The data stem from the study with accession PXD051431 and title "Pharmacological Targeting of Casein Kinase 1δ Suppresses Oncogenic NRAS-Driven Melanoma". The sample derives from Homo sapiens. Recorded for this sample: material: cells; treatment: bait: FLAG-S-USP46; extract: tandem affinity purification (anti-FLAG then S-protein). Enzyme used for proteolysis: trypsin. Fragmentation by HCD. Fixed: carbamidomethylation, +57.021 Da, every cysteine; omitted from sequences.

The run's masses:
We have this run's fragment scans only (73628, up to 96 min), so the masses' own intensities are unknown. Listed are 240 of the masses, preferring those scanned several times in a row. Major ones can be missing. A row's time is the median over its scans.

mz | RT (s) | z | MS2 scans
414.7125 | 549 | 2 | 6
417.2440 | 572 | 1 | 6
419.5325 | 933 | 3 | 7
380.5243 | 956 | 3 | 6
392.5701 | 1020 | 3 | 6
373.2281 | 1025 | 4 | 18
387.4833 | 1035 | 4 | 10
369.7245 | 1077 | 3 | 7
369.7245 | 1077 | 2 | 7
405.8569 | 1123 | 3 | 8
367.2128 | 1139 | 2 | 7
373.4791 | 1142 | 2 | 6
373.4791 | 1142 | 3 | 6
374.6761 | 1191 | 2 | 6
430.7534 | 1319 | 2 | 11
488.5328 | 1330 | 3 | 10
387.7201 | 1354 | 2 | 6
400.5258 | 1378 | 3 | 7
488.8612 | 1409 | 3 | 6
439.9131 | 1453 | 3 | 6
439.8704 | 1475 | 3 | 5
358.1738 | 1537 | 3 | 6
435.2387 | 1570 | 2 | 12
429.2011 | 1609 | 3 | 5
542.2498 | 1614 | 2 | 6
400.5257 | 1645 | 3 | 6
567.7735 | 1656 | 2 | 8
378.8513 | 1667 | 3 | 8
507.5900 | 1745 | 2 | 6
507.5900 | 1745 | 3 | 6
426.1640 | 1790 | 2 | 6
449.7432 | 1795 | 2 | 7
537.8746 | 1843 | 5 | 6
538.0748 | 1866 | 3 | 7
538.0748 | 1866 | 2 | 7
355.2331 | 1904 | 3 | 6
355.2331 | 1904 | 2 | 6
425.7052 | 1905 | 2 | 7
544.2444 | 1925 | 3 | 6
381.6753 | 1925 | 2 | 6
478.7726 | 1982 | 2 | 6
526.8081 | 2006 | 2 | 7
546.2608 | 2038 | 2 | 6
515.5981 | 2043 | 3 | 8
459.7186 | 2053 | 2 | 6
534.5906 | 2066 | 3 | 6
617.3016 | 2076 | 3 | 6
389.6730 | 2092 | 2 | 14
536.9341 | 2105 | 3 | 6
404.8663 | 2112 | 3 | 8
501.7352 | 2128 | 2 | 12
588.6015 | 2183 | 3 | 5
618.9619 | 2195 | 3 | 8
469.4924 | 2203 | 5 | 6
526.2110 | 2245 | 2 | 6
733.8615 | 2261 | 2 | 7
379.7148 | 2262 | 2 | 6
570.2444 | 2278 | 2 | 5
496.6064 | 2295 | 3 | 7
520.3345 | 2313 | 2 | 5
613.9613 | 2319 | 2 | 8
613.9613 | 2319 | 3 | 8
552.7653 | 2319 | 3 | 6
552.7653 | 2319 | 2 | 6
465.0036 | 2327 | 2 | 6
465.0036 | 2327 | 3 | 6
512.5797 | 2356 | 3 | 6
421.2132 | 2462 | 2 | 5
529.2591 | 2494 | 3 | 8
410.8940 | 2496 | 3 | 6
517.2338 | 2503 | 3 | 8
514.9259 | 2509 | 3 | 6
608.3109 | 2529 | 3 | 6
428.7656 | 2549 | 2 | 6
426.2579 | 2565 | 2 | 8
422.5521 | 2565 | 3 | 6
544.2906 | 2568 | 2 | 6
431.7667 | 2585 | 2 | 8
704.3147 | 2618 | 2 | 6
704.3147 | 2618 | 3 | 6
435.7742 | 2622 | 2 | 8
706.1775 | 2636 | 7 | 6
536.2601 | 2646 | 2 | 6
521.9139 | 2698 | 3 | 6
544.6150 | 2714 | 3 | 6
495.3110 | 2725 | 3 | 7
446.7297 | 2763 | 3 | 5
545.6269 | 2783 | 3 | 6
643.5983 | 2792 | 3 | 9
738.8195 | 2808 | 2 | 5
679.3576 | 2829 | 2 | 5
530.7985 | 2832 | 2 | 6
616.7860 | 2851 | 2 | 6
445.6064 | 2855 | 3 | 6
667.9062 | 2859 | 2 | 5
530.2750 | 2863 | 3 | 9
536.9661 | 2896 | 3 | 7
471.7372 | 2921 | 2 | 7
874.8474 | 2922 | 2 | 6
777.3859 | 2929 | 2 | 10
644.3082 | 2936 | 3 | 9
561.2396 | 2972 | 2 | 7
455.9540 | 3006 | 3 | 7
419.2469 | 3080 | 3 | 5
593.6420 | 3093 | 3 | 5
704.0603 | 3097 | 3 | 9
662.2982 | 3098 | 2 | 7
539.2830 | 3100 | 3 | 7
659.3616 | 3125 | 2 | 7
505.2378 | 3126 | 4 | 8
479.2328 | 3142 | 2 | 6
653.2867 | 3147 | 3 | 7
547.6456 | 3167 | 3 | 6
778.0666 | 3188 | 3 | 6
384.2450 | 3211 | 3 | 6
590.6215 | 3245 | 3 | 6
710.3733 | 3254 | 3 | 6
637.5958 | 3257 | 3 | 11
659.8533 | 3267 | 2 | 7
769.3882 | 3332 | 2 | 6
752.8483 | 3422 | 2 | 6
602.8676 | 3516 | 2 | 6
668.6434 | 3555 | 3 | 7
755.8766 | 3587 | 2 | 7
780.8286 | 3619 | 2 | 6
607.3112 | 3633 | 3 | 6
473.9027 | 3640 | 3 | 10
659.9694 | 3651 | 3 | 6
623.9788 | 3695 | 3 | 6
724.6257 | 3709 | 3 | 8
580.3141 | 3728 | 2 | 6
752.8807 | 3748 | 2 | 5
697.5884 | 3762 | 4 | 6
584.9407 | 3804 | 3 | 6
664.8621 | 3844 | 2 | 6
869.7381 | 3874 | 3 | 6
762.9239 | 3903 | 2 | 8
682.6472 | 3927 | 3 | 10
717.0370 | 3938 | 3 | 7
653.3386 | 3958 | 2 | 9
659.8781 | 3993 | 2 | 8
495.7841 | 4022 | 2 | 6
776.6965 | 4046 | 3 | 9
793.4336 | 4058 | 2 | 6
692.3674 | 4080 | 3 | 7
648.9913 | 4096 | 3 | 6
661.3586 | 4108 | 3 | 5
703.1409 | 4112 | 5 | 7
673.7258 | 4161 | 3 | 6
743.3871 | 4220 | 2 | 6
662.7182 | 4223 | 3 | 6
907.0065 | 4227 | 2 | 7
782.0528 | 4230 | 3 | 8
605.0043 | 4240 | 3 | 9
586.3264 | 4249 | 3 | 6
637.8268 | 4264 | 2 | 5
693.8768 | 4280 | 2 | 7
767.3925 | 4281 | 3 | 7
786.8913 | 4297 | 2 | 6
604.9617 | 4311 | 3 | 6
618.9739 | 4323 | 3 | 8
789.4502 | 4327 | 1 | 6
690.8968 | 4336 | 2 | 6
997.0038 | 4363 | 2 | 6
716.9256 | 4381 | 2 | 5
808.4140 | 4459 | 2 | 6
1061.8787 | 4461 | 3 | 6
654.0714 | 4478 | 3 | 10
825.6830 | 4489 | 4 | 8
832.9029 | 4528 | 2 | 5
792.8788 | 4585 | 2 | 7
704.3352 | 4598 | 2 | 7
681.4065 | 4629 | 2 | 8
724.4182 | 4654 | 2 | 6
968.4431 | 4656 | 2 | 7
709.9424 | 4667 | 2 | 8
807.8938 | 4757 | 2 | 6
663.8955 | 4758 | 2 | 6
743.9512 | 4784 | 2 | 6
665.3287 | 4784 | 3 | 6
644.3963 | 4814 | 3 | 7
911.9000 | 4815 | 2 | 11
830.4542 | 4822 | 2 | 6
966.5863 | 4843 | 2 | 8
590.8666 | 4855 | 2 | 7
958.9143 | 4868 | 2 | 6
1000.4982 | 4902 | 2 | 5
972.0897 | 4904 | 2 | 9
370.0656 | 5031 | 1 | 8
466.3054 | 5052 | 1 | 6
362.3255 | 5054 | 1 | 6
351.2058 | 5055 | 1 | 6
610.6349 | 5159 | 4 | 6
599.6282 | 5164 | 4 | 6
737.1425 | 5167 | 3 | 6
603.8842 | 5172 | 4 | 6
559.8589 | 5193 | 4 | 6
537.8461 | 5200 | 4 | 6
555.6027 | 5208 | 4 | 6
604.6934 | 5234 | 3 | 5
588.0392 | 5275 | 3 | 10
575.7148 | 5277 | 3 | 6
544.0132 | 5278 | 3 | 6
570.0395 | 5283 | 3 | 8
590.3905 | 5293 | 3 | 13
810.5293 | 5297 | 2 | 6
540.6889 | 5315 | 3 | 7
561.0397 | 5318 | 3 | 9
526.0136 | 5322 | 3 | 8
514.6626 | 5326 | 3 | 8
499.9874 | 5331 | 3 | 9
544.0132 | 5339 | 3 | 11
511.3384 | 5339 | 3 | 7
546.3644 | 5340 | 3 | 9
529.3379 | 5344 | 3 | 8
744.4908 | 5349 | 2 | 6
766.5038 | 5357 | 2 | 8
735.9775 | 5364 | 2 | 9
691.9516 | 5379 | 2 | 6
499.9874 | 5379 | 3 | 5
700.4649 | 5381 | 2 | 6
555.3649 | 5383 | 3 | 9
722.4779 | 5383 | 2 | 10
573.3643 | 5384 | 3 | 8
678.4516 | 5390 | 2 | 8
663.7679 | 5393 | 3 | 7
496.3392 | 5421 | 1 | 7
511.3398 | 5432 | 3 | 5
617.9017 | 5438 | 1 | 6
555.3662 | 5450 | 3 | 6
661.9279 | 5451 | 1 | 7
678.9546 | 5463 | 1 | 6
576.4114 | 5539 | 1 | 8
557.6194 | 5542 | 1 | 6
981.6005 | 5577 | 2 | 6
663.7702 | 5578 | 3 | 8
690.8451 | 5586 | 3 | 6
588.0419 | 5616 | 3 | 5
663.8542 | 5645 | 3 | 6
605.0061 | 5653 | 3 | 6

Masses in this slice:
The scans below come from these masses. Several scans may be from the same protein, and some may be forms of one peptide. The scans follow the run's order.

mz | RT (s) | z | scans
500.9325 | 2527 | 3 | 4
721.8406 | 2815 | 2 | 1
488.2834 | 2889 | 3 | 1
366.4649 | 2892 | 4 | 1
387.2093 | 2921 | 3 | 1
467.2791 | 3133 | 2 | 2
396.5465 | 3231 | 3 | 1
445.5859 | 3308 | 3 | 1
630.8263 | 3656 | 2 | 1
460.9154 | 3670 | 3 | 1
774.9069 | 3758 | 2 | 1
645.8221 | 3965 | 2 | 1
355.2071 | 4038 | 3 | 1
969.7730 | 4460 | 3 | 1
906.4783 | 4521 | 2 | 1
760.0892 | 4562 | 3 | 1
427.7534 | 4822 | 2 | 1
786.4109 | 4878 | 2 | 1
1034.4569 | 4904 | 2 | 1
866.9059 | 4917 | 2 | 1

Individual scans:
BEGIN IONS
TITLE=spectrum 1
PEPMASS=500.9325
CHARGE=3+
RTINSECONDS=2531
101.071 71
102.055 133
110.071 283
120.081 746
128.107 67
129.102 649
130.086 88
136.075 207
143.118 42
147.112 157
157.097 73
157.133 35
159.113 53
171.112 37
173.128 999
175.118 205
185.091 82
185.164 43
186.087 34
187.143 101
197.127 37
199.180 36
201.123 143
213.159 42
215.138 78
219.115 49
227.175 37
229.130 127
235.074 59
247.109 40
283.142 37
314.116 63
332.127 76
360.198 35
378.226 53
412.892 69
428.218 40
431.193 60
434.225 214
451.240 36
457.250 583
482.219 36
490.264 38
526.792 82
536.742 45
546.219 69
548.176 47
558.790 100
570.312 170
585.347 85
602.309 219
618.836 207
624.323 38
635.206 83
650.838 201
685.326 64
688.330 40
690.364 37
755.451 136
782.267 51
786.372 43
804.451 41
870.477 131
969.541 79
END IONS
Annotation: {"175.118": "y1 +R", "360.198": "y3 +GQ", "457.250": "y4 +P", "229.130": "y4 2+", "585.347": "y5 +K", "755.451": "y7 +GL", "378.226": "y7 2+", "870.477": "y8 +D", "969.541": "y9 +V", "558.790": "y10 2+ +M(+15.99)", "602.309": "y11 2+ +S", "650.838": "y12 2+ +P", "434.225": "y12 3+", "201.123": "b2 +SI", "526.792": "y10-CH4SO 2+", "570.312": "y11-CH4SO 2+", "618.836": "y12-CH4SO 2+", "173.128": "a2", "283.142": "PGQ internal", "314.116": "PSM(+15.99)-H2O internal", "332.127": "PSM(+15.99) internal", "431.193": "PSM(+15.99)V internal", "546.219": "PSM(+15.99)VD internal", "101.071": "Imm-Q"}
Proposed peptide: SIPSM(+15.99)VDGLKPGQR 99%
Protein: DNA topoisomerase 2-alpha (TOP2A, P11388)

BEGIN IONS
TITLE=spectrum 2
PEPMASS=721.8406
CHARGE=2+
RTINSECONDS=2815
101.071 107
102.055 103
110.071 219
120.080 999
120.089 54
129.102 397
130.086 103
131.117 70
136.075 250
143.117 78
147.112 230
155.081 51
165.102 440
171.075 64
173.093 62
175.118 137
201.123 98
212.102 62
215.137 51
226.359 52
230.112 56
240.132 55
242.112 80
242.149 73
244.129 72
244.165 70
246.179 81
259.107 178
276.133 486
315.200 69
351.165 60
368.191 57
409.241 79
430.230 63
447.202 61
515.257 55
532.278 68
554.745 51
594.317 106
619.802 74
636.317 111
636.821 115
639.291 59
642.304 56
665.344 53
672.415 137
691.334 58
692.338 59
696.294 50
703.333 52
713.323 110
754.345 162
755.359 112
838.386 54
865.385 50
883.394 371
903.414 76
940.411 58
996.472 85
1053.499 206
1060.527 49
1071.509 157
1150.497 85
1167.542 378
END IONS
Annotation: {"147.112": "y1 +K", "246.179": "y2 +V", "409.241": "y3 +Y", "594.317": "y6 +GGA", "754.345": "y7 +C", "883.394": "y8 +E", "996.472": "y9 +I", "1053.499": "y10 +G", "1167.542": "y11 +N", "276.133": "b2 +FQ", "447.202": "b4 +NG", "129.102": "y1-H2O", "130.086": "y1-NH3", "865.385": "y8-H2O", "1150.497": "y11-NH3", "639.291": "y12-H2O 2+", "259.107": "b2-NH3", "713.323": "precursor-NH3 2+", "101.071": "Imm-Q", "102.055": "Imm-E", "120.080": "Imm-F", "136.075": "Imm-Y"}
Proposed peptide: FQNGIECGGAYVK 99%
Protein: Calnexin (CANX, P27824)

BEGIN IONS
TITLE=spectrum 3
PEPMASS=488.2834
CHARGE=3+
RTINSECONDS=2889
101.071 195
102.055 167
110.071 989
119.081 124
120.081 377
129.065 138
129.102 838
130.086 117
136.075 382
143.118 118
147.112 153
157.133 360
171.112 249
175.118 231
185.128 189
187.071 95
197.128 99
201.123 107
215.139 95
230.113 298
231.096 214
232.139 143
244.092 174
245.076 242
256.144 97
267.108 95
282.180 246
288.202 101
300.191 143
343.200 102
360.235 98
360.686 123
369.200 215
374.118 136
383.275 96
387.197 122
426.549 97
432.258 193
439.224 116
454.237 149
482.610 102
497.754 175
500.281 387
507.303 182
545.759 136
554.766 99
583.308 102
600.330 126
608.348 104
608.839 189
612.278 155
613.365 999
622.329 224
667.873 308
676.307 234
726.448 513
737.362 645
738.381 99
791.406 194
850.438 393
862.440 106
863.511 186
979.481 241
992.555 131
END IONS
Annotation: {"231.096": "y2 +PD", "387.197": "y3 +R", "500.281": "y4 +L", "613.365": "y5 +L", "726.448": "y6 +I", "863.511": "y7 +H", "432.258": "y7 2+", "992.555": "y8 +E", "667.873": "y11 2+ +TQL", "600.330": "b5", "369.200": "b6 2+ +H", "608.348": "y10-H2O 2+", "608.839": "y10-NH3 2+", "583.308": "b5-NH3", "360.686": "b6-NH3 2+", "482.610": "precursor-NH3 3+", "383.275": "LLR internal", "101.071": "Imm-Q", "102.055": "Imm-E", "110.071": "Imm-H"}
Proposed peptide: KTQLEHILLRPD 99%
Protein: DNA topoisomerase 2-alpha (TOP2A, P11388) (or a close relative)

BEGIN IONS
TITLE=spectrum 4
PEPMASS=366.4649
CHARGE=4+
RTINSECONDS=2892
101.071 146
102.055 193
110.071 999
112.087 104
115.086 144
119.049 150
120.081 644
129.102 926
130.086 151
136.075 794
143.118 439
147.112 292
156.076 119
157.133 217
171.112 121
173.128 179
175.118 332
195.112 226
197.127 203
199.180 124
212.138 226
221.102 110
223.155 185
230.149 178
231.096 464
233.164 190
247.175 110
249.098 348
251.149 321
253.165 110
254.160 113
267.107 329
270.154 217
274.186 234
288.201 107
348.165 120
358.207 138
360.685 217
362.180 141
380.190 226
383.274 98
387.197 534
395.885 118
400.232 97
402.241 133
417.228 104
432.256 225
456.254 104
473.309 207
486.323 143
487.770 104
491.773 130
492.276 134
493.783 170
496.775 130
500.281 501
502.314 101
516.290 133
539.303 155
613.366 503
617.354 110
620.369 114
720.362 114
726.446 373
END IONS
The same neutral mass as scan 3, at another charge and at about the same time. Recurring here: that scan's y2, y3, y4, y5, y6 and y7 2+.
Annotation: {"231.096": "y2 +PD", "387.197": "y3 +R", "500.281": "y4 +L", "613.366": "y5 +L", "726.446": "y6 +I", "432.256": "y7 2+ +H", "496.775": "y8 2+ +E", "617.354": "y10 2+ +QL", "230.149": "b2 +KT", "358.207": "b3 +Q", "487.770": "y8-H2O 2+", "212.138": "b2-H2O", "720.362": "b6-NH3", "360.685": "b6-NH3 2+", "417.228": "b7-NH3 2+", "362.180": "LEH-H2O internal", "380.190": "LEH internal", "383.274": "LLR internal", "101.071": "Imm-Q", "102.055": "Imm-E", "110.071": "Imm-H", "112.087": "Imm-R-NH3"}
Proposed peptide: KTQLEHILLRPD 99%
Protein: DNA topoisomerase 2-alpha (TOP2A, P11388) (or a close relative)

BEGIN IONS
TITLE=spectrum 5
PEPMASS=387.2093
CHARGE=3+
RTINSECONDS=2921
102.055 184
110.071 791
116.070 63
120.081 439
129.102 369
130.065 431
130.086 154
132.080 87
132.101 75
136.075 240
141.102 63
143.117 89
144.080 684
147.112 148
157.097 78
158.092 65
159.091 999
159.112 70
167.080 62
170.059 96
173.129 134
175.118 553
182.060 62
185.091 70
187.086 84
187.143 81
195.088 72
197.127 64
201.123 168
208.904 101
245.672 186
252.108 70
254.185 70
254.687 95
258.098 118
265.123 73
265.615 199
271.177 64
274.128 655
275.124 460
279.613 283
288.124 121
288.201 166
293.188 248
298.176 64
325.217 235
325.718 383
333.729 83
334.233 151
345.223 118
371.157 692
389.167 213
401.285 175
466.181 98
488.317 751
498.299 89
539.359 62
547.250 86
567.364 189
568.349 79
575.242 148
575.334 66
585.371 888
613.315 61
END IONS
Annotation: {"175.118": "y1 +R", "288.201": "y2 +L", "401.285": "y3 +L", "488.317": "y4 +S", "585.371": "y5 +P", "293.188": "y5 2+", "275.124": "b2 +HH", "389.167": "b3 +N", "195.088": "b3 2+", "575.242": "b4 +W", "288.124": "b4 2+", "158.092": "y1-NH3", "271.177": "y2-NH3", "567.364": "y5-H2O", "568.349": "y5-NH3", "371.157": "b3-H2O", "279.613": "b4-NH3 2+", "547.250": "a4", "157.097": "PS-CO internal", "167.080": "PS-H2O internal", "173.129": "SL-CO internal", "185.091": "PS internal", "201.123": "SL internal", "252.108": "HN internal", "298.176": "PSL internal", "110.071": "Imm-H", "159.091": "Imm-W"}
Proposed peptide: HHNWPSLLR 99%
Protein: DNA topoisomerase 2-alpha (TOP2A, P11388)

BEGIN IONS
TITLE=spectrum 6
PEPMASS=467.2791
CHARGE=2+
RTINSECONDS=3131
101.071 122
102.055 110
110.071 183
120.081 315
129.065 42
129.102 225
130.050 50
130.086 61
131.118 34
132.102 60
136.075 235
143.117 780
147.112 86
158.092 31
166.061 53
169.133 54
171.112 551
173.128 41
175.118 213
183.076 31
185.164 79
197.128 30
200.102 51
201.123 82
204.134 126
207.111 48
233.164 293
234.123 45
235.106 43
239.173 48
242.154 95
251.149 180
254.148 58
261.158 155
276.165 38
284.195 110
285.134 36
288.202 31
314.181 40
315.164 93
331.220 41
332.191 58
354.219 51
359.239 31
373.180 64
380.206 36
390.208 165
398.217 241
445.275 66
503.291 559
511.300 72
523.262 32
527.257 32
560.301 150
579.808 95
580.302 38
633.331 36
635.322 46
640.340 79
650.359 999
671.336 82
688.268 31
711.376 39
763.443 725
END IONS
Annotation: {"175.118": "y1 +R", "276.165": "y2 +T", "390.208": "y3 +N", "503.291": "y4 +I", "650.359": "y5 +F", "763.443": "y6 +I", "171.112": "b2 +AV", "284.195": "b3 +I", "158.092": "y1-NH3", "373.180": "y3-NH3", "633.331": "y5-NH3", "143.117": "a2", "233.164": "IF-CO internal", "261.158": "IF internal", "120.081": "Imm-F"}
Proposed peptide: AVIFINTR 75%; else AVIFLNTR 20%
The I/L forms fit the peaks equally well.
Protein: Eukaryotic initiation factor 4A-I (EIF4A1, P60842) (or a close relative)

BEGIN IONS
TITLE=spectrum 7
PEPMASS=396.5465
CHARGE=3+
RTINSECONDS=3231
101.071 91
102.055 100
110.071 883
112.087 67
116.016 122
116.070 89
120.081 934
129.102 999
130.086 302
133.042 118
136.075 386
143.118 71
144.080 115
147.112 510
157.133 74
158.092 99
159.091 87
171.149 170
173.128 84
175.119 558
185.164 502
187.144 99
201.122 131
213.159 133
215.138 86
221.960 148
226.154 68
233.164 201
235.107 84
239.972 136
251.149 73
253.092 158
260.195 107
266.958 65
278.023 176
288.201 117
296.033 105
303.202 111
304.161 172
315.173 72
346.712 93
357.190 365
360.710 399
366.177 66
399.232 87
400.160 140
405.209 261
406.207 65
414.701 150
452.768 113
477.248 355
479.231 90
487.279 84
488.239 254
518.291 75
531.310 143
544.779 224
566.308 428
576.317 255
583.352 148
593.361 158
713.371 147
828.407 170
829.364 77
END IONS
Annotation: {"147.112": "y1 +K", "260.195": "y2 +L", "477.248": "y4 +GC", "576.317": "y5 +V", "713.371": "y6 +H", "357.190": "y6 2+", "828.407": "y7 +D", "414.701": "y7 2+", "488.239": "y8 2+ +F", "544.779": "y9 2+ +L", "213.159": "b2 +VL", "129.102": "y1-H2O", "130.086": "y1-NH3", "479.231": "y8-H2O 2+", "185.164": "a2", "253.092": "DH internal", "400.160": "FDH internal", "110.071": "Imm-H", "120.081": "Imm-F", "133.042": "Imm-C(cam)"}
Proposed peptide: VLFDHVGCLK 99%
Protein: DNA topoisomerase 2-alpha (TOP2A, P11388)

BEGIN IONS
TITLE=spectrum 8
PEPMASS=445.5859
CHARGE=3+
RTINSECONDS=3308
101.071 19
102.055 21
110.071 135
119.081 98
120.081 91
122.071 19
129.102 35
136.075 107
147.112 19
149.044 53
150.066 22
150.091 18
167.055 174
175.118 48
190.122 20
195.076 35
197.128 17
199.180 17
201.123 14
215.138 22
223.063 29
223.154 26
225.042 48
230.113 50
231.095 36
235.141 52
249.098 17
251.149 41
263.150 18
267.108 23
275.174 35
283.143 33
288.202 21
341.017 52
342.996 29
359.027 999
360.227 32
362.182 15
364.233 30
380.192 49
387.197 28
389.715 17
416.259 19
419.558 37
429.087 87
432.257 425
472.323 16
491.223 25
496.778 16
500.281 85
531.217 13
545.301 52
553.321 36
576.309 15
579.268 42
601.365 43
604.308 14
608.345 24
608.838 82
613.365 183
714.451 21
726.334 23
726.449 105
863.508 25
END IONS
Relative to scan 3, this peptide measures about 128.09 Da lighter. The peaks in common include scan 3's y2, y3, y4, y5, y6, y7 and y7 2+.
Annotation: {"231.095": "y2 +PD", "387.197": "y3 +R", "500.281": "y4 +L", "613.365": "y5 +L", "726.449": "y6 +I", "863.508": "y7 +H", "432.257": "y7 2+", "496.778": "y8 2+ +E", "553.321": "y9 2+ +L", "230.113": "b2 +TQ", "608.345": "y10-H2O 2+", "608.838": "y10-NH3 2+", "362.182": "LEH-H2O internal", "364.233": "HIL internal", "380.192": "LEH internal", "101.071": "Imm-Q", "102.055": "Imm-E", "110.071": "Imm-H"}
Proposed peptide: TQLEHILLRPD 99%
Protein: DNA topoisomerase 2-alpha (TOP2A, P11388) (or a close relative)

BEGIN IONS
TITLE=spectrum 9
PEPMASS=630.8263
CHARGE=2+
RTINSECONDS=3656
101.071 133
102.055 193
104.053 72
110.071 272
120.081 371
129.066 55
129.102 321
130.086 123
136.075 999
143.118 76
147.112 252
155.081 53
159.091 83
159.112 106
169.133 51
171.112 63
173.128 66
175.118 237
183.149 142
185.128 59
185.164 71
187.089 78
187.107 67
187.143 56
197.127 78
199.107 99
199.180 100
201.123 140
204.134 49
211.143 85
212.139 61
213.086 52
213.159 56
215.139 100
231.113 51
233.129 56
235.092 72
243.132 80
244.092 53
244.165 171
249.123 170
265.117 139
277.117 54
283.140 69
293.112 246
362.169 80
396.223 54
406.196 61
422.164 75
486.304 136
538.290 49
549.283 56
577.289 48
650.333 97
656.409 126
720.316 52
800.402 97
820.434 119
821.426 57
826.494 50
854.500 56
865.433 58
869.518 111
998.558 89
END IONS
Annotation: {"147.112": "y1 +K", "204.134": "y2 +G", "800.402": "y8", "199.107": "b2 +(+27.99)-VA", "362.169": "b3 +Y", "129.102": "y1-H2O", "130.086": "y1-NH3", "187.107": "y2-NH3", "171.112": "a2", "110.071": "Imm-H", "120.081": "Imm-F", "136.075": "Imm-Y"}
Proposed peptide: (+27.99)-VAYVSFGPHAGK 35%; else other 65%
Protein: Large ribosomal subunit protein eL14 (RPL14, P50914), if the peptide is right

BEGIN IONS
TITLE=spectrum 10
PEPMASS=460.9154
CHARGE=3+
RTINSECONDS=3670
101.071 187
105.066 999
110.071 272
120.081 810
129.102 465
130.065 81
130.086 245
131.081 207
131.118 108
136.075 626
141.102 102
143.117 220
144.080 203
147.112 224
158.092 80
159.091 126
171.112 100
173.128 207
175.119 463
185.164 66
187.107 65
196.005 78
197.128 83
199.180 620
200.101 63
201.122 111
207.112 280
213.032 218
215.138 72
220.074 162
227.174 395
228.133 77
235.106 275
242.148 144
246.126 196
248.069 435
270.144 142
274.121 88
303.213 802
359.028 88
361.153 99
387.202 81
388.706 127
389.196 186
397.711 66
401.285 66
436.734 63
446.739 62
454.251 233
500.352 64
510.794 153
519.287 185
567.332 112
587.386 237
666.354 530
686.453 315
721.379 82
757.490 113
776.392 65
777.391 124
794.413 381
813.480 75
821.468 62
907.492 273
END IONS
Annotation: {"175.119": "y1 +R", "303.213": "y2 +K", "519.287": "y4 +TD", "666.354": "y5 +F", "794.413": "y6 +Q", "397.711": "y6 2+", "907.492": "y7 +L", "454.251": "y7 2+", "510.794": "y8 2+ +L", "567.332": "y9 2+ +L", "248.069": "b2 +SC", "361.153": "b3 +L", "158.092": "y1-NH3", "777.391": "y6-NH3", "388.706": "y6-H2O 2+", "389.196": "y6-NH3 2+", "220.074": "a2", "387.202": "CLL internal", "101.071": "Imm-Q", "120.081": "Imm-F"}
Proposed peptide: SCLLLQFTDKR 99%
Protein: Ras-related protein Rab-2A (RAB2A, P61019) (or a close relative)

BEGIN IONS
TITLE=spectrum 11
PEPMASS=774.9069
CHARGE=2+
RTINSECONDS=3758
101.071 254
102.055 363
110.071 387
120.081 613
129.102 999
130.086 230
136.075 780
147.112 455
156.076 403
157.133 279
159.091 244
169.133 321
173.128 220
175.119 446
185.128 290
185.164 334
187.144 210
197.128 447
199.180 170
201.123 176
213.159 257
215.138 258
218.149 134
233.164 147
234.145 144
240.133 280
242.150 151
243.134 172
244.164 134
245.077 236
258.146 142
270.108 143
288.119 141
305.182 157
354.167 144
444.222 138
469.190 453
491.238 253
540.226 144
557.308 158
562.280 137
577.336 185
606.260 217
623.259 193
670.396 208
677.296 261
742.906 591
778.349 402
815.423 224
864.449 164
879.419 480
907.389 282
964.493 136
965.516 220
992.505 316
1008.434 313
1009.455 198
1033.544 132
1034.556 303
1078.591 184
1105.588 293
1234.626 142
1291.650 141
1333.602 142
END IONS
Annotation: {"147.112": "y1 +K", "218.149": "y2 +A", "305.182": "y3 +S", "562.280": "y6 +GAE", "879.419": "y9 +GM(+15.99)L", "992.505": "y10 +L", "1105.588": "y11 +L", "1291.650": "y12 +W", "258.146": "b2 +KE", "444.222": "b3 +W", "557.308": "b4 +L", "670.396": "b5 +L", "129.102": "y1-H2O", "130.086": "y1-NH3", "201.123": "y2-NH3", "815.423": "y9-CH4SO", "240.133": "b2-H2O", "742.906": "precursor-CH4SO 2+", "242.150": "LGA internal", "270.108": "AES-H2O internal", "288.119": "AES internal", "102.055": "Imm-E", "159.091": "Imm-W"}
Proposed peptide: KEWLLGM(+15.99)LGAESAK 99%
Protein: DNA topoisomerase 2-alpha (TOP2A, P11388)

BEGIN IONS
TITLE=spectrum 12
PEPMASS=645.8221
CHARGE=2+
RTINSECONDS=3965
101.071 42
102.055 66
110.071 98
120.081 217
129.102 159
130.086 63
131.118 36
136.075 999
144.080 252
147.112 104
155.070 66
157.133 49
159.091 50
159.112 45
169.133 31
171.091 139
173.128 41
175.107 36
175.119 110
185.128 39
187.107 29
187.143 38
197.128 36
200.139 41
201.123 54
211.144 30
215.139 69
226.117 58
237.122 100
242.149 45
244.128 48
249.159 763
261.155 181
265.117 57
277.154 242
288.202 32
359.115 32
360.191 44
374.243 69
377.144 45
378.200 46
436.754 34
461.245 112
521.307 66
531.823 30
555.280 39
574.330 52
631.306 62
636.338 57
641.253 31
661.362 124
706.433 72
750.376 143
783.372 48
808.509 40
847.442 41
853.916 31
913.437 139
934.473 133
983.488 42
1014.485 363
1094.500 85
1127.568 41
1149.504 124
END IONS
Annotation: {"147.112": "y1 +K", "261.155": "y2 +N", "521.307": "y4 +FI", "636.338": "y5 +D", "750.376": "y6 +N", "913.437": "y7 +Y", "1014.485": "y8 +T", "1127.568": "y9 +L", "277.154": "b2 +YL", "378.200": "b3 +T", "129.102": "y1-H2O", "130.086": "y1-NH3", "244.128": "y2-NH3", "555.280": "y9-H2O 2+", "360.191": "b3-H2O", "249.159": "a2", "187.143": "LT-CO internal", "197.128": "LT-H2O internal", "215.139": "LT internal", "237.122": "TY-CO internal", "265.117": "TY internal", "377.144": "NDF internal", "120.081": "Imm-F", "136.075": "Imm-Y"}
Proposed peptide: YLTYNDFINK 99%
Protein: DNA topoisomerase 2-alpha (TOP2A, P11388)

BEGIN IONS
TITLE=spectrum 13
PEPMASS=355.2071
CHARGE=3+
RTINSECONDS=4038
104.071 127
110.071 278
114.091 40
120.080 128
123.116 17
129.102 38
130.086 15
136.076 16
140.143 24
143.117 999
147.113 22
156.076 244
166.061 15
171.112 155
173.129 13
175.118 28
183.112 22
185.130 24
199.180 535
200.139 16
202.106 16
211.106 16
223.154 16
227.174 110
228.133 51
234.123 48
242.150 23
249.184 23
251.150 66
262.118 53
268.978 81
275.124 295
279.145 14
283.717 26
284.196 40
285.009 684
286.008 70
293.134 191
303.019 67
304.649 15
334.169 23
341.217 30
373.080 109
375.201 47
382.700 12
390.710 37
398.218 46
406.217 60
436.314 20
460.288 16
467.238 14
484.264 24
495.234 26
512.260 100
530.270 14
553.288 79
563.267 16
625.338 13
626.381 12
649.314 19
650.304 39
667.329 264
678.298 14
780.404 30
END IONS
Annotation: {"156.076": "y1 +H", "293.134": "y2 +H", "406.217": "y3 +I", "553.288": "y4 +F", "667.329": "y5 +N", "334.169": "y5 2+", "390.710": "y6 2+ +I", "171.112": "b2 +GL", "284.196": "b3 +L", "275.124": "y2-H2O", "650.304": "y5-NH3", "143.117": "a2", "199.180": "LL-CO internal", "200.139": "IN-CO internal", "223.154": "IH-CO internal", "227.174": "LL internal", "228.133": "IN internal", "234.123": "NF-CO internal", "251.150": "IH internal", "262.118": "NF internal", "341.217": "LIN internal", "375.201": "INF internal", "398.218": "FIH internal", "512.260": "NFIH internal", "110.071": "Imm-H", "120.080": "Imm-F"}
Proposed peptide: GLLINFIHH 99%
Protein: DNA topoisomerase 2-alpha (TOP2A, P11388) (or a close relative)

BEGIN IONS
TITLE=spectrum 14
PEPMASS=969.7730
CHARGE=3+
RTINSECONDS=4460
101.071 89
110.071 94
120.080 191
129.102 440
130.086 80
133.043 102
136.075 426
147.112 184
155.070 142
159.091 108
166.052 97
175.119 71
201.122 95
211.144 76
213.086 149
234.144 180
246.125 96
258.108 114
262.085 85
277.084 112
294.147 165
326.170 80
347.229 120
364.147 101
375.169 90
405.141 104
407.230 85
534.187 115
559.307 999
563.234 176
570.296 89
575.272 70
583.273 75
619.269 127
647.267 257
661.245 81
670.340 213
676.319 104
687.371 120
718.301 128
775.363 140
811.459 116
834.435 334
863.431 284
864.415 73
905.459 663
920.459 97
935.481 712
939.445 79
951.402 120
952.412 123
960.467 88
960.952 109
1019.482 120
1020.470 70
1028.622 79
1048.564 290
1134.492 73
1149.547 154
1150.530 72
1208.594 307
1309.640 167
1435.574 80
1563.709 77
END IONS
Annotation: {"147.112": "y1 +K", "234.144": "y2 +S", "347.229": "y3 +L", "559.307": "y5 +PD", "687.371": "y6 +Q", "834.435": "y7 +F", "935.481": "y8 +T", "1048.564": "y9 +I", "1208.594": "y10 +C", "1309.640": "y11 +T", "258.108": "b3 +AGE", "405.141": "b4 +M(+15.99)", "534.187": "b5 +E", "647.267": "b6 +L", "775.363": "b7 +K", "1019.482": "b9 +PF", "718.301": "b13 2+", "129.102": "y1-H2O", "130.086": "y1-NH3", "670.340": "y6-NH3", "583.273": "b6-CH4SO", "101.071": "a2", "619.269": "a6", "201.122": "LS internal", "213.086": "PD internal", "262.085": "TC internal", "277.084": "EM(+15.99) internal", "326.170": "PDL internal", "375.169": "TCI internal", "661.245": "PFN(+0.98)GED internal", "120.080": "Imm-F", "133.043": "Imm-C(cam)", "136.075": "Imm-Y"}
Proposed peptide: AGEM(+15.99)ELKPFN(+0.98)GEDYTCITFQPDLSK 95%
Protein: DNA topoisomerase 2-alpha (TOP2A, P11388)

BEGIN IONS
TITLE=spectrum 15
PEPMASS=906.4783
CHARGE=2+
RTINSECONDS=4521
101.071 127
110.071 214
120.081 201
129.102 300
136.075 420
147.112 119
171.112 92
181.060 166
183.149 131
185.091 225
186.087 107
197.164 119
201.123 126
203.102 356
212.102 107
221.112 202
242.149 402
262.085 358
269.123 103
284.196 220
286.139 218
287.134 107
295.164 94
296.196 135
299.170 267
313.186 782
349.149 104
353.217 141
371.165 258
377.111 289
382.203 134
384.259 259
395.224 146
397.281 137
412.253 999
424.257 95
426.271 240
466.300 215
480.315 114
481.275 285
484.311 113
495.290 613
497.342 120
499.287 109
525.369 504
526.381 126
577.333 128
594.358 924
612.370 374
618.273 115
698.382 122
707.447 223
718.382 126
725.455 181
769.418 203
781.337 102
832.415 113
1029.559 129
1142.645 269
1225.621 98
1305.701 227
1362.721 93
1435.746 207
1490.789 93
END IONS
Annotation: {"221.112": "y2 +TT", "525.369": "b5", "1029.559": "b9", "1142.645": "b10 +L", "1305.701": "b11 +Y", "1362.721": "b12 +G", "1490.789": "b13 +Q", "203.102": "y2-H2O", "101.071": "Imm-Q", "136.075": "Imm-Y"}
Proposed peptide: KLLGLPEDYLYGQTTT 90%
Protein: DNA topoisomerase 2-alpha (TOP2A, P11388)

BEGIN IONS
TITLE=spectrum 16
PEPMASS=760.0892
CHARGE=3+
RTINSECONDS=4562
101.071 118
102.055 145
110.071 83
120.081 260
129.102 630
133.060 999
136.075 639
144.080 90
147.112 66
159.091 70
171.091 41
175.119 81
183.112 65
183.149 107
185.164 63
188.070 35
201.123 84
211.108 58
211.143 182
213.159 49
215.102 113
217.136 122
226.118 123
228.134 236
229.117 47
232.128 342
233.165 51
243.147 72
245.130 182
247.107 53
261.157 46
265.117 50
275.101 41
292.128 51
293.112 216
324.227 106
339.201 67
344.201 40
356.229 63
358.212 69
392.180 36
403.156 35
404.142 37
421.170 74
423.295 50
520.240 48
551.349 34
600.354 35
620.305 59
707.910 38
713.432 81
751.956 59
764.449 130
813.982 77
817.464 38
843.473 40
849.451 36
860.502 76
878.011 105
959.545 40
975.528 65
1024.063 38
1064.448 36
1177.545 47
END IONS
Annotation: {"133.060": "y1 +N", "232.128": "y2 +V", "228.134": "b2 +LN", "356.229": "b3 +K", "600.354": "b5 +PF", "713.432": "b6 +L", "860.502": "b7 +F", "975.528": "b8 +D", "707.910": "b12 2+", "764.449": "b13 2+ +I", "813.982": "b14 2+ +V", "878.011": "b15 2+ +Q", "959.545": "b16 2+ +Y", "1024.063": "b17 2+ +E", "215.102": "y2-NH3", "211.108": "b2-NH3", "339.201": "b3-NH3", "843.473": "b7-NH3", "183.149": "PL-CO internal", "185.164": "IV-CO internal", "201.123": "EV-CO internal", "211.143": "PL internal", "213.159": "IV internal", "229.117": "EV internal", "233.165": "FL-CO internal", "243.147": "NK internal", "245.130": "PF internal", "261.157": "FL internal", "265.117": "YE-CO internal", "275.101": "YE-H2O internal", "292.128": "QY internal", "293.112": "YE internal", "324.227": "PLI internal", "358.212": "PFL internal", "392.180": "YEV internal", "421.170": "QYE internal", "423.295": "PLIV internal", "520.240": "VQYE internal", "620.305": "PFLFD internal", "101.071": "Imm-Q", "102.055": "Imm-E", "120.081": "Imm-F", "136.075": "Imm-Y"}
Proposed peptide: LNKPFLFDTKPLIVQYEVN 99%
Protein: Calnexin (CANX, P27824)

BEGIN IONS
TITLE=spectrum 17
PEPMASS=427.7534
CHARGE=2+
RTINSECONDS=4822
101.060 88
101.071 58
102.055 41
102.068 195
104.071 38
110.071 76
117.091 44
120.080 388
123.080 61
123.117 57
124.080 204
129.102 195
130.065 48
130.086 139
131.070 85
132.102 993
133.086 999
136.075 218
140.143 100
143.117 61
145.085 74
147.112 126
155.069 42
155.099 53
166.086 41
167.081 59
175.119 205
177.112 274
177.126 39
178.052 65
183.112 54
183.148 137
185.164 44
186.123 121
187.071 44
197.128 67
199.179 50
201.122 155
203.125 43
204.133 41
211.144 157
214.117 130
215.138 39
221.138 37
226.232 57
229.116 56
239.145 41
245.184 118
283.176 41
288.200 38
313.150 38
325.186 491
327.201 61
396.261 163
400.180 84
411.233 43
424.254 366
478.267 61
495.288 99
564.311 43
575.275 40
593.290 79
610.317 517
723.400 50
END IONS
Annotation: {"132.102": "y1 +I", "245.184": "y2 +L", "211.144": "b2 +PL", "325.186": "b3 +N", "424.254": "b4 +V", "495.288": "b5 +A", "610.317": "b6 +D", "723.400": "b7 +L", "478.267": "b5-NH3", "593.290": "b6-NH3", "183.148": "a2", "396.261": "a4", "327.201": "LNV internal", "400.180": "NVAD internal"}
Proposed peptide: PLNVADLI 99%
Protein: Eukaryotic initiation factor 4A-I (EIF4A1, P60842)

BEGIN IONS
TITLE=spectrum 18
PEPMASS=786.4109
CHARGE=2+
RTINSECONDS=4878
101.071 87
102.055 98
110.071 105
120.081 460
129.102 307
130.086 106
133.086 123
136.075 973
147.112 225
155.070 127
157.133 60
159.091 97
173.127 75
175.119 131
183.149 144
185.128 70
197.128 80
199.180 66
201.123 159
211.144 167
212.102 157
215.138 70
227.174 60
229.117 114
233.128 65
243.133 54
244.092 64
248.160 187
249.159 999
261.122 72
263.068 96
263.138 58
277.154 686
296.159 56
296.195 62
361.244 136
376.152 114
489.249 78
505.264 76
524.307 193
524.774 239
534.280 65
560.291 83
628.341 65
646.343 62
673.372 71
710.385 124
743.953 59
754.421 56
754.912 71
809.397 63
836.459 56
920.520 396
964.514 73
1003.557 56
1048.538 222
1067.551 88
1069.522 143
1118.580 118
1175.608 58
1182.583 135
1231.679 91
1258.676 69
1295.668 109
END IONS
Annotation: {"147.112": "y1 +K", "248.160": "y2 +T", "361.244": "y3 +L", "524.307": "y4 +Y", "710.385": "y5 +W", "920.520": "y7 +PL", "1067.551": "y8 +M(+15.99)", "534.280": "y8 2+", "1182.583": "y9 +D", "1295.668": "y10 +L", "277.154": "b2 +YL", "505.264": "b4 +LD", "129.102": "y1-H2O", "130.086": "y1-NH3", "1003.557": "y8-CH4SO", "1118.580": "y9-CH4SO", "249.159": "a2", "183.149": "PL-CO internal", "197.128": "LT-H2O internal", "199.180": "LL-CO internal", "201.123": "LD-CO internal", "211.144": "PL internal", "215.138": "LT internal", "227.174": "LL internal", "229.117": "LD internal", "263.068": "DM(+15.99) internal", "376.152": "LDM(+15.99) internal", "673.372": "PLWYL internal", "136.075": "Imm-Y", "159.091": "Imm-W"}
Proposed peptide: YLLDM(+15.99)PLWYLTK 99%
Protein: DNA topoisomerase 2-alpha (TOP2A, P11388)

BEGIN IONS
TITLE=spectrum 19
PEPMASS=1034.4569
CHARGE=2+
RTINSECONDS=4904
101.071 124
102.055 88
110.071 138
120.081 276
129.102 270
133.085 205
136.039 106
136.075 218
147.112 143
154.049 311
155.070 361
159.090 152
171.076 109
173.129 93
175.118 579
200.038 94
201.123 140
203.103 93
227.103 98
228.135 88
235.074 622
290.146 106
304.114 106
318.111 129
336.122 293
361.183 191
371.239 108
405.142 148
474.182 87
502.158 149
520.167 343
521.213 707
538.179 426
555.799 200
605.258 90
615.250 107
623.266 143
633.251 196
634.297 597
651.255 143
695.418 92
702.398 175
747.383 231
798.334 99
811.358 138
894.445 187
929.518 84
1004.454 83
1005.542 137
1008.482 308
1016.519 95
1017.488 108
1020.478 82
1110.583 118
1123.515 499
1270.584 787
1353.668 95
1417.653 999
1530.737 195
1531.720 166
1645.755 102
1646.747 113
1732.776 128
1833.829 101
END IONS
Annotation: {"175.118": "y1 +R", "290.146": "y2 +D", "361.183": "y3 +A", "521.213": "y4 +C", "634.297": "y5 +I", "747.383": "y6 +I", "894.445": "y7 +F", "1008.482": "y8 +N", "1123.515": "y9 +D", "1270.584": "y10 +F", "1417.653": "y11 +F", "1530.737": "y12 +I", "1645.755": "y13 +D", "1732.776": "y14 +S", "1833.829": "y15 +T", "235.074": "b2 +SM(+15.99)", "336.122": "b3 +T", "538.179": "b5 +SD", "651.255": "b6 +I", "798.334": "b7 +F", "171.076": "b2-CH4SO", "318.111": "b3-H2O", "405.142": "b4-H2O", "474.182": "b5-CH4SO", "520.167": "b5-H2O", "633.251": "b6-H2O", "623.266": "a6", "304.114": "TSD internal", "120.081": "Imm-F", "1646.747": "y13 M+1"}
Proposed peptide: SM(+15.99)TSDIFFDNFIICADR 99%
Protein: Calnexin (CANX, P27824)

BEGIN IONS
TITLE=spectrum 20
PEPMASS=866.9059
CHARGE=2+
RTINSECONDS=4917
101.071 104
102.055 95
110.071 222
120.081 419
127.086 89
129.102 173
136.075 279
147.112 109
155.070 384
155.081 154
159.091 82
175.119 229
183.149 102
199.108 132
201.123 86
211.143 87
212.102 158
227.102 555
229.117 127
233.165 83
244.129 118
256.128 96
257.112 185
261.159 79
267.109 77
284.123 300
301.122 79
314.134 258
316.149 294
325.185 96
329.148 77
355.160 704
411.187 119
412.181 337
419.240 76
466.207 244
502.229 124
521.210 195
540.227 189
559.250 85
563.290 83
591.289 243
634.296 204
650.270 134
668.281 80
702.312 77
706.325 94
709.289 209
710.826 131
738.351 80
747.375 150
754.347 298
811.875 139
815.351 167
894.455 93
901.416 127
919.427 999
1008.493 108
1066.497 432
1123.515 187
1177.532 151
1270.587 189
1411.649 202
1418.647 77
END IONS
Relative to scan 19, this peptide measures about 335.10 Da lighter. Shared peaks include scan 19's y1, y4, y5, y6, y7, y8, y9 and y10. Moved by the same mass: scan 19's b6 to 316.149 (b3 here).
Annotation: {"175.119": "y1 +R", "521.210": "y4 +CAD", "634.296": "y5 +I", "747.375": "y6 +I", "894.455": "y7 +F", "1008.493": "y8 +N", "1123.515": "y9 +D", "1270.587": "y10 +F", "316.149": "b3 +SDI", "120.081": "Imm-F"}
Proposed peptide: SDIFFDNFIICADR 98%
Protein: Calnexin (CANX, P27824)

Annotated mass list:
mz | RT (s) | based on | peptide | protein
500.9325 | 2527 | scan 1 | SIPSM(+15.99)VDGLKPGQR | TOP2A
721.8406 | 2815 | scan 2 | FQNGIECGGAYVK | CANX
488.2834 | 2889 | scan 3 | KTQLEHILLRPD | TOP2A (or a close relative)
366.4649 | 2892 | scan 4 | KTQLEHILLRPD | TOP2A (or a close relative)
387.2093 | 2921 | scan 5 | HHNWPSLLR | TOP2A
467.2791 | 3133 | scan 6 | AVIFINTR (I or L uncertain) | EIF4A1 (or a close relative)
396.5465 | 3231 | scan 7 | VLFDHVGCLK | TOP2A
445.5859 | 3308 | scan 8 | TQLEHILLRPD | TOP2A (or a close relative)
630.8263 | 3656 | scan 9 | (+27.99)-VAYVSFGPHAGK (only a guess) | RPL14, if the peptide is right
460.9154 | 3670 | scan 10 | SCLLLQFTDKR | RAB2A (or a close relative)
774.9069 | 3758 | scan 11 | KEWLLGM(+15.99)LGAESAK | TOP2A
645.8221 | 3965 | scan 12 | YLTYNDFINK | TOP2A
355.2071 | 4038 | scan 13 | GLLINFIHH | TOP2A (or a close relative)
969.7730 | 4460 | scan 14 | AGEM(+15.99)ELKPFN(+0.98)GEDYTCITFQPDLSK | TOP2A
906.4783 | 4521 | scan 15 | KLLGLPEDYLYGQTTT | TOP2A
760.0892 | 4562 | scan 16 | LNKPFLFDTKPLIVQYEVN | CANX
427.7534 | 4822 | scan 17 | PLNVADLI | EIF4A1
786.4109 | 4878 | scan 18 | YLLDM(+15.99)PLWYLTK | TOP2A
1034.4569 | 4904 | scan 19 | SM(+15.99)TSDIFFDNFIICADR | CANX
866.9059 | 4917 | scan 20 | SDIFFDNFIICADR | CANX

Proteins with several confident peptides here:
- Scans 1, 3, 4, 5, 7, 8, 11, 12, 13, 14, 15 and 18: 11 peptides of DNA topoisomerase 2-alpha (TOP2A, P11388). These scans cover residues 37-48, 201-225, 551-566, 676-701, 714-727, 1001-1010, 1034-1047 and 1127-1138 of its 1531 residues. 3 of the peptides could also come from a close relative.
- Scans 2, 16, 19 and 20: 4 peptides of Calnexin (CANX, P27824). These scans cover residues 135-166 and 428-444 of its 592 residues.
- Scans 6 and 17: 2 peptides of Eukaryotic initiation factor 4A-I (EIF4A1, P60842). These scans cover residues 275-282 and 399-406 of its 406 residues. 1 of the peptides could also come from a close relative.